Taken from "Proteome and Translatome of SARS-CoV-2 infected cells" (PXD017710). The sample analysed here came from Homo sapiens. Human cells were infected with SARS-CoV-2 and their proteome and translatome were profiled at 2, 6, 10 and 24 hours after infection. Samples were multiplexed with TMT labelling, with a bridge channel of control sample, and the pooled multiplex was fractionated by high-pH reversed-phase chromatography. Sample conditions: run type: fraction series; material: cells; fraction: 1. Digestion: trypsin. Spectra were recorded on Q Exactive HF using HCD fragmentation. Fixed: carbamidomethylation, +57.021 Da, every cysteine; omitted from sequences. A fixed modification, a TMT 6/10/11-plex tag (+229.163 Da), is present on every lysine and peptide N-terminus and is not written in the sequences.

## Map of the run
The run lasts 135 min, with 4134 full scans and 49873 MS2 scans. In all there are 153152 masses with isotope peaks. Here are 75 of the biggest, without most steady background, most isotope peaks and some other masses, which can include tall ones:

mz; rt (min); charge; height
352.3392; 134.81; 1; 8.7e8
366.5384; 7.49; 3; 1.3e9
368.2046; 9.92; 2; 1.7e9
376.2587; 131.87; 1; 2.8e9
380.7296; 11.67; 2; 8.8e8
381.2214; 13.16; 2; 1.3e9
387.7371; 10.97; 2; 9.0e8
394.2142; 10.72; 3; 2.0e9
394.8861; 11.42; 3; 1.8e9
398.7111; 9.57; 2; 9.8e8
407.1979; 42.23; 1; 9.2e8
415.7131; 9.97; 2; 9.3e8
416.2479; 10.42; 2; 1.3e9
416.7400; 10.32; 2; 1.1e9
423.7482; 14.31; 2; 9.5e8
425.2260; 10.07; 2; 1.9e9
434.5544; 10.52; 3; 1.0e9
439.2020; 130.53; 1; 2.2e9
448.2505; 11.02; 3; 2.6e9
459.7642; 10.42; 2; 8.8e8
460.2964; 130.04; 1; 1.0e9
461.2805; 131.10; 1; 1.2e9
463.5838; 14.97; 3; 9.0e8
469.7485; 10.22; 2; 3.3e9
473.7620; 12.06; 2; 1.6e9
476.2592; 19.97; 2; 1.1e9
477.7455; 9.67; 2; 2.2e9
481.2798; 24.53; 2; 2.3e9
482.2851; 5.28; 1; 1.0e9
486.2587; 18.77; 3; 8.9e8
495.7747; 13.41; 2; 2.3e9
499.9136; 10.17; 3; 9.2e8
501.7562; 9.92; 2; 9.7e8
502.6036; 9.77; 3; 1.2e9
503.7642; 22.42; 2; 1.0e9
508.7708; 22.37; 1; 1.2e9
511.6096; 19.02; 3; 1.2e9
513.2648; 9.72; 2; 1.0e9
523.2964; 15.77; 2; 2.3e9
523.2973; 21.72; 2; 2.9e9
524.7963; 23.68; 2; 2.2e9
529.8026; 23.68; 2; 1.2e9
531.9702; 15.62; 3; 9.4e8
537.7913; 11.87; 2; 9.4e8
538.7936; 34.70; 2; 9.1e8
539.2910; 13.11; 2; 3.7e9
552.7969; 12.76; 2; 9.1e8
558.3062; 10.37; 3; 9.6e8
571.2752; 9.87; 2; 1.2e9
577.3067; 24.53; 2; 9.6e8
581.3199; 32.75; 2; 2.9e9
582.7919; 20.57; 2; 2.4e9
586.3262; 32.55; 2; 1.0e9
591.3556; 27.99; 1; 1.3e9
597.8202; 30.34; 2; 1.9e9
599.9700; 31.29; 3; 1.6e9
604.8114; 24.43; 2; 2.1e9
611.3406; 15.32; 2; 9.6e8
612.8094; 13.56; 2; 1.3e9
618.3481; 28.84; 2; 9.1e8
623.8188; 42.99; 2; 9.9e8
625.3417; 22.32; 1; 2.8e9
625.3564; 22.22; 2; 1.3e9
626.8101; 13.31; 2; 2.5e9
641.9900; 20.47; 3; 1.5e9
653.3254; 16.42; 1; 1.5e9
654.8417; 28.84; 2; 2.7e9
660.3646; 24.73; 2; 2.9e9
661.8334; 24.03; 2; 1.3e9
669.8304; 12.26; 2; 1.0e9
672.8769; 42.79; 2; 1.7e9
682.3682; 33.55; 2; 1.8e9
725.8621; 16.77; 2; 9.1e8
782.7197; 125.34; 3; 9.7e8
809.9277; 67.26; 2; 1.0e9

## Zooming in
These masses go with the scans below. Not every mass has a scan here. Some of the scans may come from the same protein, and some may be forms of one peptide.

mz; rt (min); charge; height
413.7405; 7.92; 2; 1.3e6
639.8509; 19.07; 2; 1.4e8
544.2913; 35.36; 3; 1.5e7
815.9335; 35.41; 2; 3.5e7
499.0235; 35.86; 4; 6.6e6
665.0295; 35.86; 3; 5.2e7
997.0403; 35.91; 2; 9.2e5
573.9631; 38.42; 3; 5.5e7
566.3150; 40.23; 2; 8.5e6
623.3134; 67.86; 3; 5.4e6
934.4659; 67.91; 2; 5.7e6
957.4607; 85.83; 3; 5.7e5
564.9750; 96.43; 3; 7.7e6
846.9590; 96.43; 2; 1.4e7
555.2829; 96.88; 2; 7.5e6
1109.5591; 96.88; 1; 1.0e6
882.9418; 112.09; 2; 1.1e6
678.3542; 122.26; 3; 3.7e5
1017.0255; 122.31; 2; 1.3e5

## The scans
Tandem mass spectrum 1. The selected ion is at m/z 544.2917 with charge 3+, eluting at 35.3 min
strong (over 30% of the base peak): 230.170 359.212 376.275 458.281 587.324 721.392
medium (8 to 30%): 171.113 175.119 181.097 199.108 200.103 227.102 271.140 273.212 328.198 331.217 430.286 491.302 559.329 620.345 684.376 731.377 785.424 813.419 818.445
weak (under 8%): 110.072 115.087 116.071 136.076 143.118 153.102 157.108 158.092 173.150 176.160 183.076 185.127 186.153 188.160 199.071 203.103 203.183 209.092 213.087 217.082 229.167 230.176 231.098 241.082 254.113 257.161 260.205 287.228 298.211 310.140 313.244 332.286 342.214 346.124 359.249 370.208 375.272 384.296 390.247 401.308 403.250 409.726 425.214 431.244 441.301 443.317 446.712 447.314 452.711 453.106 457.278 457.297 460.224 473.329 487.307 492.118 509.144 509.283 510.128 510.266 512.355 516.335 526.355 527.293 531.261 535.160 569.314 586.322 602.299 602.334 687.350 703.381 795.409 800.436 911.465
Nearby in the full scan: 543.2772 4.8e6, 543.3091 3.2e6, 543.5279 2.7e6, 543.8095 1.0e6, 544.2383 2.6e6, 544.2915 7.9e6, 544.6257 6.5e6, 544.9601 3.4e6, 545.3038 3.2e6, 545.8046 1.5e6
Proposed peptide: EVEPEPTEDK
Certainty: high
Source protein: Eukaryotic translation initiation factor 2 subunit 2 (EIF2S2, P20042)
Fragment annotation: int. PT-CO 171.113; int. PT-H2O 181.097; int. PT 199.108; int. TE-CO 203.103; int. EP-H2O 209.092; int. TE-H2O 213.087; int. EP 227.102; intact tag 230.170; int. TE 231.098; a1 331.217; int. TED 346.124; b1 359.212; y1-NH3 359.249; y1 376.275; y5^2 409.726; a2 430.286; b2 458.281; y2 491.302; a3 559.329; b3-H2O 569.314; b3 587.324; y3-H2O 602.334; y3 620.345; b4 684.376; y4-H2O 703.381; y4 721.392; a5 785.424; b5-H2O 795.409; y5-H2O 800.436; b5 813.419; y5 818.445

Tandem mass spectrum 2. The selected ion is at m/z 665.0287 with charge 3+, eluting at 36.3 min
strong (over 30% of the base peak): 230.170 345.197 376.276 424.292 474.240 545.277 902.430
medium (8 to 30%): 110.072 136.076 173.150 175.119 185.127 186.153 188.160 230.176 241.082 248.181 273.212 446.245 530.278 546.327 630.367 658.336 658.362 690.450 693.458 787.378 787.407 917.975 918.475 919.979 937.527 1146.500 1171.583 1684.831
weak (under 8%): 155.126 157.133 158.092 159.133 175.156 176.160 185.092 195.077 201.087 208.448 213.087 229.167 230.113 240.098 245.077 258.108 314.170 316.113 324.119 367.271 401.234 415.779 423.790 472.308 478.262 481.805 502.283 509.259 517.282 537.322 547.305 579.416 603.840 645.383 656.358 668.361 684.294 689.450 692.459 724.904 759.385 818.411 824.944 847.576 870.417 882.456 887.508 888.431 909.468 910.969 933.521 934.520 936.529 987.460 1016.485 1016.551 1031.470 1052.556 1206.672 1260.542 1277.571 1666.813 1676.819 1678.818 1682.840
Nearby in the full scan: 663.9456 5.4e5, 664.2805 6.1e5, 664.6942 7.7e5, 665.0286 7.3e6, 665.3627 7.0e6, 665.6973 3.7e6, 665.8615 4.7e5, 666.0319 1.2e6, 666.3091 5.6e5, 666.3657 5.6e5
Proposed peptide: DEALEDEDNKK
Certainty: high
Source protein: Eukaryotic translation initiation factor 2 subunit 2 (EIF2S2, P20042)
Fragment annotation: intact tag 230.170; int. EAL 314.170; b1 345.197; y2^2 367.271; y1 376.276; y3-NH3^2 415.779; y3^2 424.292; a2 446.245; b2 474.240; y4^2 481.805; a3 517.282; y5-H2O^2 537.322; b3 545.277; y5^2 546.327; y6^2 603.840; a4 630.367; b4 658.362; y7^2 668.361; y8^2 724.904; b5 787.407; y10^2 824.944; y3 847.576; b6 902.430; b7 1031.470; b8 1146.500; y6 1206.672; b9 1260.542

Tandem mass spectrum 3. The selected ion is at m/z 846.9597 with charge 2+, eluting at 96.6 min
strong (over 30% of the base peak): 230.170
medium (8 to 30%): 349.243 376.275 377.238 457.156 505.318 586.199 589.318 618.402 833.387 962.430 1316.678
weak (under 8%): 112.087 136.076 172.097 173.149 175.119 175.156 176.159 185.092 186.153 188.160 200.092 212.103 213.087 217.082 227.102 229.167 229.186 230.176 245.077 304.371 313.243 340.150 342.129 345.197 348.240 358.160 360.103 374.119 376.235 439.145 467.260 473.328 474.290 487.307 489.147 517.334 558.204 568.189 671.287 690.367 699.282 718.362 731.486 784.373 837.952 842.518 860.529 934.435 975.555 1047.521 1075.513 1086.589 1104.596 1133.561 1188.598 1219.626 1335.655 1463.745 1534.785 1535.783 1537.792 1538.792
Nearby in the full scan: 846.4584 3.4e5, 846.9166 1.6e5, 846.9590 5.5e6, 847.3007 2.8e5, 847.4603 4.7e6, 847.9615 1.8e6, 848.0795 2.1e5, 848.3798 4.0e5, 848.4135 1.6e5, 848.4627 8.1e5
Proposed peptide: FPDEDEILEK
Certainty: high
Source protein: Eukaryotic translation initiation factor 2 subunit 2 (EIF2S2, P20042)
Fragment annotation: int. PD-CO 185.092; int. PD 213.087; int. DE-CO 217.082; intact tag 230.170; int. DE 245.077; int. DEI-H2O 340.150; int. PDE 342.129; a1 349.243; int. DEI 358.160; int. DED 360.103; int. EDE 374.119; y1 376.275; b1 377.238; int. PDED 457.156; b2 474.290; y2-H2O 487.307; int. DEDE 489.147; y2 505.318; int. PDEDE 586.199; b3 589.318; y3 618.402; a4 690.367; int. PDEDEI 699.282; b4 718.362; y4 731.486; b5 833.387; precursor-H2O^2 837.952; y5-H2O 842.518; y5 860.529; a6 934.435; b6 962.430; y6 975.555; a7 1047.521; b7 1075.513; y7-H2O 1086.589; y7 1104.596; b8 1188.598; y8 1219.626; y9 1316.678

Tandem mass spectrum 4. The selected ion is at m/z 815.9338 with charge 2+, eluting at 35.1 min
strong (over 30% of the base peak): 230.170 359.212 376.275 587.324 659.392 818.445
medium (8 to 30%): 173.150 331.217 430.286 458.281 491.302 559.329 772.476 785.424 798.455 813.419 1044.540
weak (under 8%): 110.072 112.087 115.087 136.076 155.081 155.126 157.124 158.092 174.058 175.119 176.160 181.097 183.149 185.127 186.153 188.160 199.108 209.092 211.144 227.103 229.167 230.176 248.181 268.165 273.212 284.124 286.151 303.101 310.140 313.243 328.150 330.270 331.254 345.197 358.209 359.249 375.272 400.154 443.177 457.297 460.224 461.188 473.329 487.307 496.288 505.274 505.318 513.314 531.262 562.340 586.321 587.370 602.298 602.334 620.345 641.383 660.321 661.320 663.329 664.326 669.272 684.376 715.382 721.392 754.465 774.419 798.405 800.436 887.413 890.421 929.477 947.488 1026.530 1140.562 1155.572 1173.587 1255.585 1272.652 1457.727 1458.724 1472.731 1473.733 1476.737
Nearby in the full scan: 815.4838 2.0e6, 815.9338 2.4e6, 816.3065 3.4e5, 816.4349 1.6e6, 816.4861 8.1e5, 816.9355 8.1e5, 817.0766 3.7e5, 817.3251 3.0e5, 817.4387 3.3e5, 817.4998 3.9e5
The same neutral mass as scan 1, at another charge and at about the same time. Shared peaks include that scan's b3, b4, b5, y1, y2, y3, y4 and y5.
Proposed peptide: EVEPEPTEDK
Certainty: high
Source protein: Eukaryotic translation initiation factor 2 subunit 2 (EIF2S2, P20042)
Fragment annotation: int. PT-H2O 181.097; int. PT 199.108; int. EP-H2O 209.092; int. EP 227.103; intact tag 230.170; int. EPT-H2O 310.140; int. EPT 328.150; a1 331.217; b1 359.212; y1-NH3 359.249; y1 376.275; a2 430.286; int. PTED 443.177; b2 458.281; y2 491.302; a3 559.329; b3 587.324; y3-H2O 602.334; y3 620.345; int. PEPTED 669.272; b4 684.376; y4 721.392; a5 785.424; y5-H2O 800.436; b5 813.419; y5 818.445; y6-H2O 929.477; y6 947.488; y7-H2O 1026.530; y7 1044.540; b8 1140.562; y8-H2O 1155.572; y8 1173.587; b9 1255.585; y9 1272.652

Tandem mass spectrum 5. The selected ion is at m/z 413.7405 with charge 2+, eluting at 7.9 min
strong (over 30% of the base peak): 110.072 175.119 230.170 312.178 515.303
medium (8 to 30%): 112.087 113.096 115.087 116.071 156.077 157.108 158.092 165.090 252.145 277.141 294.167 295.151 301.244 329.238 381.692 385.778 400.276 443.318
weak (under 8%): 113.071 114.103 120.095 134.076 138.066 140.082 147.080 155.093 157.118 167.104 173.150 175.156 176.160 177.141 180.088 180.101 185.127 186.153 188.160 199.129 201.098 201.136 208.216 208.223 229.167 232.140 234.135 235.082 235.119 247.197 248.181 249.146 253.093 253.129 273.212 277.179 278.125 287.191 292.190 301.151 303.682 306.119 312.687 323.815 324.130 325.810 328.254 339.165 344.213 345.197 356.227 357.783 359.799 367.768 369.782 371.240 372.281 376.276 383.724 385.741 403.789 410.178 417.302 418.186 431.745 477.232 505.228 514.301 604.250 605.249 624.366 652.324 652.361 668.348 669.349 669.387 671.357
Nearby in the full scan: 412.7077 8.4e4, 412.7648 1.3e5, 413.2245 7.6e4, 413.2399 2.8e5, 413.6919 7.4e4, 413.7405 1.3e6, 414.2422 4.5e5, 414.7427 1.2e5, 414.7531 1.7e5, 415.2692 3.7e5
Proposed peptide: GGPPGGR
Certainty: very low
Source protein: T-cell leukemia homeobox protein 3 (TLX3, O43711) (or a close relative), if the peptide is right
Fragment annotation: Imm-R-NH3 112.087; y1-H2O 157.108; y1-NH3 158.092; y1 175.119; intact tag 230.170; y2 232.140; b1 287.191; b2 344.213; a6 624.366; b6 652.361

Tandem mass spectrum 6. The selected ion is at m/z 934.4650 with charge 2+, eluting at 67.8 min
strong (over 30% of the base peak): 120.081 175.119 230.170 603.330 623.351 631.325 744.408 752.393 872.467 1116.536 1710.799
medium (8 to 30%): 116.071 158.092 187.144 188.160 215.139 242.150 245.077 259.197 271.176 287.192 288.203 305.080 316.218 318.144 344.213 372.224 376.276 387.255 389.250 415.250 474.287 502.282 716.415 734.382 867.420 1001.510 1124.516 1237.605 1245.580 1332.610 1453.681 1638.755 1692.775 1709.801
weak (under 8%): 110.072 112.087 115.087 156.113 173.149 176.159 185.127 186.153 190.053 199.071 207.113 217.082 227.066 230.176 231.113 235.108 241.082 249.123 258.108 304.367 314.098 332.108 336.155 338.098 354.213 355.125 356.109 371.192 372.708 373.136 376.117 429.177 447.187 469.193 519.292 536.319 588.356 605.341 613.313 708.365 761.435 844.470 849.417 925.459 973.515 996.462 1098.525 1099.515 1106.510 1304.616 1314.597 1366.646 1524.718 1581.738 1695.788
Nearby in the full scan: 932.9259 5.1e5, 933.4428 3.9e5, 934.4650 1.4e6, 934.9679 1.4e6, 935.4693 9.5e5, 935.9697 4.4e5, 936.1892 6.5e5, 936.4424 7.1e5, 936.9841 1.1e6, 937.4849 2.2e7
Proposed peptide: GGASELQEDESFTLR
Certainty: high
Source protein: LLGL scribble cell polarity complex component 2 (LLGL2, Q6P1M3)
Fragment annotation: Imm-R-NH3 112.087; Imm-F 120.081; y1-NH3 158.092; y1 175.119; int. TL-CO 187.144; int. SE-H2O 199.071; int. SF-CO 207.113; int. TL 215.139; int. SE 217.082; int. ED-H2O 227.066; intact tag 230.170; int. FT-H2O 231.113; int. SF 235.108; int. LQ 242.150; int. ED 245.077; int. FT 249.123; int. QE 258.108; a1 259.197; y2-NH3 271.176; b1 287.192; y2 288.203; int. DES-H2O 314.098; a2 316.218; int. SFT-H2O 318.144; int. DES 332.108; int. SFT 336.155; b2 344.213; int. QED-H2O 355.125; int. ELQ 371.192; y3-NH3 372.224; int. QED 373.136; a3 387.255; y3 389.250; b3 415.250; a4 474.287; b4 502.282; y4-NH3 519.292; y4 536.319; a5 603.330; y5-H2O 605.341; b5-H2O 613.313; y5 623.351; b5 631.325; a6 716.415; y6-H2O 734.382; b6 744.408; y6 752.393; a7 844.470; y7-H2O 849.417; y7 867.420; b7 872.467; precursor-H2O^2 925.459; a8 973.515; y8 996.462; b8 1001.510; b9-H2O 1098.525; b9-NH3 1099.515; y9-H2O 1106.510; b9 1116.536; y9 1124.516; y10 1237.605; b10 1245.580; a11 1304.616; b11-H2O 1314.597; b11 1332.610; y11 1366.646; y12 1453.681; y13 1524.718; y14 1581.738

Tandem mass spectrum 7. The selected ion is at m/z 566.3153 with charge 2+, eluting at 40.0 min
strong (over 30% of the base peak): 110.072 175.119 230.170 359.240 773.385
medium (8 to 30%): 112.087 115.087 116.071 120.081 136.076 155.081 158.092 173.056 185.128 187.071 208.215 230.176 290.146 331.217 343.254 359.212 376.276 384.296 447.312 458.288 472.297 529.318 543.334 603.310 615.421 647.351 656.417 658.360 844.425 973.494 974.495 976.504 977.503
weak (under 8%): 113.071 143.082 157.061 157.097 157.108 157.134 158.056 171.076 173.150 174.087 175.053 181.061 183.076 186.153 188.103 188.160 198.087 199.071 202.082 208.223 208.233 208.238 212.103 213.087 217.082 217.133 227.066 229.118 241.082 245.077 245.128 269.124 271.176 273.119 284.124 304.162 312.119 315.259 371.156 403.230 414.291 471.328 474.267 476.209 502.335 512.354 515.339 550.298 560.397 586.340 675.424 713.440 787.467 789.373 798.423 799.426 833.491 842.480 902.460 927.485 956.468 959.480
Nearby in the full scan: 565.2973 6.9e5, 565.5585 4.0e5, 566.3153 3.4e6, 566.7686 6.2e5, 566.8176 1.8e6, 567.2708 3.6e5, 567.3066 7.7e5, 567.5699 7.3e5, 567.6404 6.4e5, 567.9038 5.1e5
Proposed peptide: IADEDALR
Certainty: high
Source protein: E3 ubiquitin-protein ligase BRE1B (RNF40, O75150)
Fragment annotation: Imm-R-NH3 112.087; y1-H2O 157.108; y1-NH3 158.092; y1 175.119; intact tag 230.170; y2-NH3 271.176; a1 315.259; b1 343.254; y3 359.240; b2 414.291; y4 474.267; b3 529.318; y5 603.310; b4 658.360; b5 773.385; y7 789.373; b6 844.425

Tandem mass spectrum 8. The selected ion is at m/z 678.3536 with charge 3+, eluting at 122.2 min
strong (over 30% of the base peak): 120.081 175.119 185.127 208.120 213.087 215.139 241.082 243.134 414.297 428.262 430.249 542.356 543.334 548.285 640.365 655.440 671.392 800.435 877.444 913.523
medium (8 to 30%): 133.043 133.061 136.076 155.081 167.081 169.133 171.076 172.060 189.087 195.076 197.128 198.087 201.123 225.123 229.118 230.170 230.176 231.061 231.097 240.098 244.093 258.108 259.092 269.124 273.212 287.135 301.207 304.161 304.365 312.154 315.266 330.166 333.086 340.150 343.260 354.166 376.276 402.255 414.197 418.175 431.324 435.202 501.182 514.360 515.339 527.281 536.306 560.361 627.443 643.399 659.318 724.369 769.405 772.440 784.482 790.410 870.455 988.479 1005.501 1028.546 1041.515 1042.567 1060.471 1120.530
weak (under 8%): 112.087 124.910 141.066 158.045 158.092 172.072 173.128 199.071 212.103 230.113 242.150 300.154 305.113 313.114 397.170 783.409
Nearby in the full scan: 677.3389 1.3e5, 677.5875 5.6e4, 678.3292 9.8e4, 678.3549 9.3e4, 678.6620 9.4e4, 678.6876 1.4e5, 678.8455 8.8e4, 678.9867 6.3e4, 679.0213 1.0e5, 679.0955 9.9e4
Proposed peptide: AEIQELDQSLELMER
Certainty: high
Source protein: HAUS augmin-like complex subunit 5 (HAUS5, O94927)
Fragment annotation: Imm-R-NH3 112.087; y1-NH3 158.092; y1 175.119; intact tag 230.170; a1 273.212; y2-NH3 287.135; b1 301.207; y2 304.161; y5-H2O^2 330.166; a2 402.255; y3-NH3 418.175; b2 430.249; y3 435.202; a3 515.339; b3 543.334; y4 548.285; a4 643.399; y5-H2O 659.318; b4 671.392; a5 772.440; b5-NH3 783.409; y6 790.410; b5 800.435; y7 877.444; b6 913.523; y8-NH3 988.479; y8 1005.501; b7 1028.546; y9 1120.530

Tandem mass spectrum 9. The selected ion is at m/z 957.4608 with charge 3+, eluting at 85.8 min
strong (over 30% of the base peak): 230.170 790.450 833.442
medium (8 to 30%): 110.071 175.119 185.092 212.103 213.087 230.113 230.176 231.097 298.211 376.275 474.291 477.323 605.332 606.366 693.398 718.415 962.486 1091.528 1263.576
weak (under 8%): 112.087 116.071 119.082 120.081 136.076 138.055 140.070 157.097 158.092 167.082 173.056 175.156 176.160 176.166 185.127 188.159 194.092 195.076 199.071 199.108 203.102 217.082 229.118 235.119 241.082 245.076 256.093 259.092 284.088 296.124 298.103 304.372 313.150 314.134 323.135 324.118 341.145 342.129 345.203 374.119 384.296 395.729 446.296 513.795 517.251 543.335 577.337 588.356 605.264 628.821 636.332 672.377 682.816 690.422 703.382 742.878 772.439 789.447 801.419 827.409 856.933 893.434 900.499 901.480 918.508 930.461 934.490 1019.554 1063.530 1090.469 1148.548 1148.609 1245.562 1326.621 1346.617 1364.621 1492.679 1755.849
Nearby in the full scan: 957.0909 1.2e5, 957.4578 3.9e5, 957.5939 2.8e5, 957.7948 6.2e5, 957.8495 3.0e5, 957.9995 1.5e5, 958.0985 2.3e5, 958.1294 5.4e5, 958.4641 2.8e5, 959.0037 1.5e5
Proposed peptide: PFMLDEEGDTQTEETQPSETK
Certainty: high
Source protein: Eukaryotic translation initiation factor 2 subunit 2 (EIF2S2, P20042)
Fragment annotation: Imm-F 120.081; int. PS-CO 157.097; int. PS-H2O 167.082; int. GD 173.056; int. PS 185.092; int. DT-H2O 199.071; int. TE-CO 203.102; int. TQ-H2O 212.103; int. TE-H2O 213.087; int. DT 217.082; int. LD 229.118; int. TQ 230.113; intact tag 230.170; int. TE 231.097; int. EE-H2O 241.082; int. DE 245.076; int. EE 259.092; int. PSE-H2O 296.124; int. QPS 313.150; int. PSE 314.134; int. DEE 374.119; y1 376.275; y5^2 395.729; a2 446.296; b2 474.291; y2 477.323; a3 577.337; y3-H2O 588.356; b3 605.332; y3 606.366; a4 690.422; y4 693.398; b4 718.415; y5-H2O 772.439; y5 790.450; b5 833.442; y6-H2O 900.499; y6-NH3 901.480; y6 918.508; a6 934.490; b6 962.486; y7 1019.554; a7 1063.530; b7 1091.528; b8 1148.548; y8 1148.609; b9-H2O 1245.562; b9 1263.576; b10-H2O 1346.617; b10 1364.621; b11 1492.679

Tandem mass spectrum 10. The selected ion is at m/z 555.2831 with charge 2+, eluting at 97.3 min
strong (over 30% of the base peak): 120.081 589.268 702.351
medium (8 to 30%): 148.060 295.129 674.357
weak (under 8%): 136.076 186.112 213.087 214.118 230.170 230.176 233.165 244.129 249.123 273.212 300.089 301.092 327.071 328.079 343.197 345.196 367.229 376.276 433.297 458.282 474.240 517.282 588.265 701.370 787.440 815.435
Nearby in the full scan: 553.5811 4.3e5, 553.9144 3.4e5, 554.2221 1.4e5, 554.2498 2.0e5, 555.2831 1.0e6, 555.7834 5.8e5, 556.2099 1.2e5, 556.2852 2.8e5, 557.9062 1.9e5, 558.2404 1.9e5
Proposed peptide: DEDLLFE
Certainty: high
Source protein: V-type proton ATPase subunit D (ATP6V1D, Q9Y5K8)
Fragment annotation: Imm-F 120.081; y1 148.060; intact tag 230.170; y2 295.129; b1 345.196; b2 474.240; b3 589.268; a4 674.357; b4 702.351; a5 787.440; b5 815.435

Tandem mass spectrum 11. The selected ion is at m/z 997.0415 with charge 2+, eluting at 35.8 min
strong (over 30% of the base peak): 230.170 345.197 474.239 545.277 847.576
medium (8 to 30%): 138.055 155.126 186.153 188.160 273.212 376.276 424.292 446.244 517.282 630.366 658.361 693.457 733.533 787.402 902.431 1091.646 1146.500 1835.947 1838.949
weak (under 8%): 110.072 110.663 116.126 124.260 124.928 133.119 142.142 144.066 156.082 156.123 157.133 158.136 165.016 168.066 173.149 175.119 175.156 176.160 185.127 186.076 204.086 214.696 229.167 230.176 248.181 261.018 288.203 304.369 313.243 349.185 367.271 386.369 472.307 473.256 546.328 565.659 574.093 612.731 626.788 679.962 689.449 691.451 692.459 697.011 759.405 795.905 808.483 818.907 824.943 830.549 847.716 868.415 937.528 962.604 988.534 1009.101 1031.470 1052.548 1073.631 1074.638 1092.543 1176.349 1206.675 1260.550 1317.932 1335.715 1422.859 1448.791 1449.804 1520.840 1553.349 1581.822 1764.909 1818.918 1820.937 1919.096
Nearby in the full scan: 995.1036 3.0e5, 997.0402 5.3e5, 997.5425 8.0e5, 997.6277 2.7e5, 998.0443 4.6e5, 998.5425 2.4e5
The same neutral mass as scan 2, at another charge and at about the same time. Shared peaks include scan 2's b7, b8, b9, y1, y3, y5^2, y6 and y10^2.
Proposed peptide: DEALEDEDNKK
Certainty: high
Source protein: Eukaryotic translation initiation factor 2 subunit 2 (EIF2S2, P20042)
Fragment annotation: int. AL-CO 157.133; int. AL 185.127; intact tag 230.170; b1 345.197; y1 376.276; a2 446.244; int. NK 472.307; b2 474.239; a3 517.282; b3 545.277; y5^2 546.328; a4 630.366; b4 658.361; y2 733.533; a5 759.405; b5 787.402; y10^2 824.943; y3-NH3 830.549; y3 847.576; b6 902.431; y4 962.604; b7 1031.470; y5-H2O 1073.631; y5-H2O M+1 1074.638; y5 1091.646; b8 1146.500; y6 1206.675; b9 1260.550; y7 1335.715; y8 1448.791; y8 M+1 1449.804

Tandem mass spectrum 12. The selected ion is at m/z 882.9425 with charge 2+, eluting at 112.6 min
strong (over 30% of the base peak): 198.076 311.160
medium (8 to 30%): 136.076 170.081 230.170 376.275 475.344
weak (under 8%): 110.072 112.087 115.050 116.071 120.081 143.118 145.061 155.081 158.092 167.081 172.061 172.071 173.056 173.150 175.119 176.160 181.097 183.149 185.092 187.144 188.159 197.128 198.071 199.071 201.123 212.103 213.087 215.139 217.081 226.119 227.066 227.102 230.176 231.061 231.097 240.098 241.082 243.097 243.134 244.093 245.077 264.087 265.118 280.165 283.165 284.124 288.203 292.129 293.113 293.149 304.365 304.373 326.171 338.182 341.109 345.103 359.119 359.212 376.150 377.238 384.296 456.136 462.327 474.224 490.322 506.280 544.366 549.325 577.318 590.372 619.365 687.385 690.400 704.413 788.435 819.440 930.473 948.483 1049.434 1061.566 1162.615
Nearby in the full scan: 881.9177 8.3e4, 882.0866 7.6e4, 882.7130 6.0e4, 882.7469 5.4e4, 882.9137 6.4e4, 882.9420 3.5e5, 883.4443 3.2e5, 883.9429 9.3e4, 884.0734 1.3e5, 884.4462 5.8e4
Proposed peptide: not identified

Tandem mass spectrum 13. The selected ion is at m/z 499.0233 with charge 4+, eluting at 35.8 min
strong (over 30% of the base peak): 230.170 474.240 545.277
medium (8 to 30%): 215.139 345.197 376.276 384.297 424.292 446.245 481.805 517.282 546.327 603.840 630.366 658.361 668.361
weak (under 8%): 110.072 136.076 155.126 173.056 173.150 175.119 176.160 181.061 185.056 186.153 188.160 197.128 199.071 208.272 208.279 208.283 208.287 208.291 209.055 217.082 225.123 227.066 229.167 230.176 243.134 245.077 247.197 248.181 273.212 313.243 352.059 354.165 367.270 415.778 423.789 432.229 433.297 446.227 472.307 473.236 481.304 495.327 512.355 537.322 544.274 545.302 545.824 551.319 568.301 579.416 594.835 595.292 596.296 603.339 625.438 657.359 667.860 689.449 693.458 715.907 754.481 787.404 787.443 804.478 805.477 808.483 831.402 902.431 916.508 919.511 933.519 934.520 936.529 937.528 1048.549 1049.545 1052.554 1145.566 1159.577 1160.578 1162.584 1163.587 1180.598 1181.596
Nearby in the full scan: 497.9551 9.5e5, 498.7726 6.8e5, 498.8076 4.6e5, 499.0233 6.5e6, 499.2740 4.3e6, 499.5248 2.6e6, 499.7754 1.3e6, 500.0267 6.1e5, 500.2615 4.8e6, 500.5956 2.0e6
Same neutral mass as scan 2, at another charge and at about the same time. The peaks in common include that scan's b6, y1, y2^2, y3^2, y4^2, y5^2, y6^2 and y7^2.
Proposed peptide: DEALEDEDNKK
Certainty: high
Source protein: Eukaryotic translation initiation factor 2 subunit 2 (EIF2S2, P20042)
Fragment annotation: int. LE-CO 215.139; int. ED-CO 217.082; int. LE-H2O 225.123; int. ED-H2O 227.066; intact tag 230.170; int. LE 243.134; int. ED 245.077; b1 345.197; y2^2 367.270; y1 376.276; y3-NH3^2 415.778; y3^2 424.292; a2 446.245; int. NK 472.307; b2 474.240; y4^2 481.805; a3 517.282; y5-H2O^2 537.322; b3 545.277; y5^2 546.327; y6-H2O^2 594.835; y6^2 603.840; a4 630.366; b4 658.361; y7^2 668.361; b5 787.404; b6 902.431

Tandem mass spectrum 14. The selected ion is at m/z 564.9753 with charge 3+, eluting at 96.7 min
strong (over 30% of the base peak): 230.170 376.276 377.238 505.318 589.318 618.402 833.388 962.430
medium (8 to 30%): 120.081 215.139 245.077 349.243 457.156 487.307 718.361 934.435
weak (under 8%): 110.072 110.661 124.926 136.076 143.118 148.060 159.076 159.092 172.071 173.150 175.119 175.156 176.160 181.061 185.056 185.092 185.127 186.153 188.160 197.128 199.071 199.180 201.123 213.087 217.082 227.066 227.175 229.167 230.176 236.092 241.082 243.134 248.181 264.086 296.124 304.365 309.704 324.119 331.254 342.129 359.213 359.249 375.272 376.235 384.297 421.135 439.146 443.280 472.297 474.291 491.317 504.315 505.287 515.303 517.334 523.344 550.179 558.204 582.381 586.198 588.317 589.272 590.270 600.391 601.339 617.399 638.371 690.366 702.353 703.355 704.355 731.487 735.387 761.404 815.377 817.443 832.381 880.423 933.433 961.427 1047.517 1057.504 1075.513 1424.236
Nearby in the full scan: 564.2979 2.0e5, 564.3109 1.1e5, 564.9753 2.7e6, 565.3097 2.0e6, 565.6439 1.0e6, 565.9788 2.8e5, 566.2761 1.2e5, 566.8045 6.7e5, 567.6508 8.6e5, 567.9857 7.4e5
Same neutral mass as scan 3, in a different charge state and at about the same time. Recurring here: scan 3's b4, b5, b6, b7, y1, y2, y3 and y4.
Proposed peptide: FPDEDEILEK
Certainty: high
Source protein: Eukaryotic translation initiation factor 2 subunit 2 (EIF2S2, P20042)
Fragment annotation: Imm-F 120.081; int. PD-CO 185.092; int. IL-CO 199.180; int. PD 213.087; int. EI-CO 215.139; int. DE-CO 217.082; int. DE-H2O 227.066; int. IL 227.175; intact tag 230.170; int. EI 243.134; int. DE 245.077; y3^2 309.704; int. PDE-H2O 324.119; int. PDE 342.129; a1 349.243; y1-NH3 359.249; y1 376.276; b1 377.238; int. PDED 457.156; b2 474.291; y2-H2O 487.307; y2 505.318; int. PDEDE 586.198; b3 589.318; y3-H2O 600.391; y3 618.402; a4 690.366; b4 718.361; y4 731.487; b5-H2O 815.377; b5 833.388; a6 934.435; b6 962.430; a7 1047.517; b7-H2O 1057.504; b7 1075.513

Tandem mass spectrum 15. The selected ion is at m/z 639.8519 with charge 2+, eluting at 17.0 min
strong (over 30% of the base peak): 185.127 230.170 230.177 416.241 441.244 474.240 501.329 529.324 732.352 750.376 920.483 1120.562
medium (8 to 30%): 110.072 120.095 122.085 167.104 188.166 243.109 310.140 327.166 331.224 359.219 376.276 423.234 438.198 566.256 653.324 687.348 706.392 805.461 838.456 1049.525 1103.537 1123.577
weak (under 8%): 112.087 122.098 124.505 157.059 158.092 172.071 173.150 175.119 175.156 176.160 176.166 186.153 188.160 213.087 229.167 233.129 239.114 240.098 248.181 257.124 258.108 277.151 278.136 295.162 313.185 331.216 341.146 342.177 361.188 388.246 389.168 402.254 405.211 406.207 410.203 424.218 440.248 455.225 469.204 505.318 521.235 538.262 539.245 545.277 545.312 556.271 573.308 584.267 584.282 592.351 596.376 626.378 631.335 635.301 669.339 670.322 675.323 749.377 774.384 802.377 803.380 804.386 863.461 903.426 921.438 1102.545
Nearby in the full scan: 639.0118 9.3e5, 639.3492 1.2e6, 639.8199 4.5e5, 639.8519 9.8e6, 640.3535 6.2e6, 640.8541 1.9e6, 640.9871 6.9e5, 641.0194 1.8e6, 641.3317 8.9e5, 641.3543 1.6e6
Proposed peptide: EDVNSEK
Certainty: high
Source protein: Doublecortin domain-containing protein 2 (DCDC2, Q9UHG0)
Fragment annotation: intact tag 230.170; a1 331.216; y1 376.276; b2 474.240; y2 505.318; a3 545.312; b3 573.308; y3 592.351; precursor-NH3^2 631.335; b4-H2O 669.339; b4-NH3 670.322; b4 687.348; y4 706.392; b5 774.384; y5 805.461; b6 903.426; y6 920.483

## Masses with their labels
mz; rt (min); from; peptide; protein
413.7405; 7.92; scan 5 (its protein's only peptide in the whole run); GGPPGGR (only a guess); TLX3 (or a close relative), if the peptide is right (rests on one peptide)
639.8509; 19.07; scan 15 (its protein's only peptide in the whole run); EDVNSEK; DCDC2 (rests on one peptide)
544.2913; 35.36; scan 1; EVEPEPTEDK; EIF2S2
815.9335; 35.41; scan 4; EVEPEPTEDK; EIF2S2
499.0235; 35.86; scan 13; DEALEDEDNKK; EIF2S2
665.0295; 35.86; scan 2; DEALEDEDNKK; EIF2S2
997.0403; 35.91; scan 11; DEALEDEDNKK; EIF2S2
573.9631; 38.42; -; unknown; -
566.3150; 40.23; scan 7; IADEDALR; RNF40
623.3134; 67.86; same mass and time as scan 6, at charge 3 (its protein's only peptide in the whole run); GGASELQEDESFTLR; LLGL2 (rests on one peptide)
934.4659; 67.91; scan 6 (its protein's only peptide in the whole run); GGASELQEDESFTLR; LLGL2 (rests on one peptide)
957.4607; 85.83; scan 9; PFMLDEEGDTQTEETQPSETK; EIF2S2
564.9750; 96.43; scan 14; FPDEDEILEK; EIF2S2
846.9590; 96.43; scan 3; FPDEDEILEK; EIF2S2
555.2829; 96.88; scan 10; DEDLLFE; ATP6V1D
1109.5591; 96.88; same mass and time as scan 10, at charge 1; DEDLLFE; ATP6V1D
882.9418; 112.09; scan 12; unknown; -
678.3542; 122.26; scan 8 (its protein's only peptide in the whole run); AEIQELDQSLELMER; HAUS5 (rests on one peptide)
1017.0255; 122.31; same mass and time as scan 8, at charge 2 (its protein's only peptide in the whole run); AEIQELDQSLELMER; HAUS5 (rests on one peptide)

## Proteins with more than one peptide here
- Scans 1, 2, 3, 4, 9, 11, 13 and 14: 4 peptides of Eukaryotic translation initiation factor 2 subunit 2 (EIF2S2, P20042). These scans cover residues 22-52 and 133-153 of its 333 residues.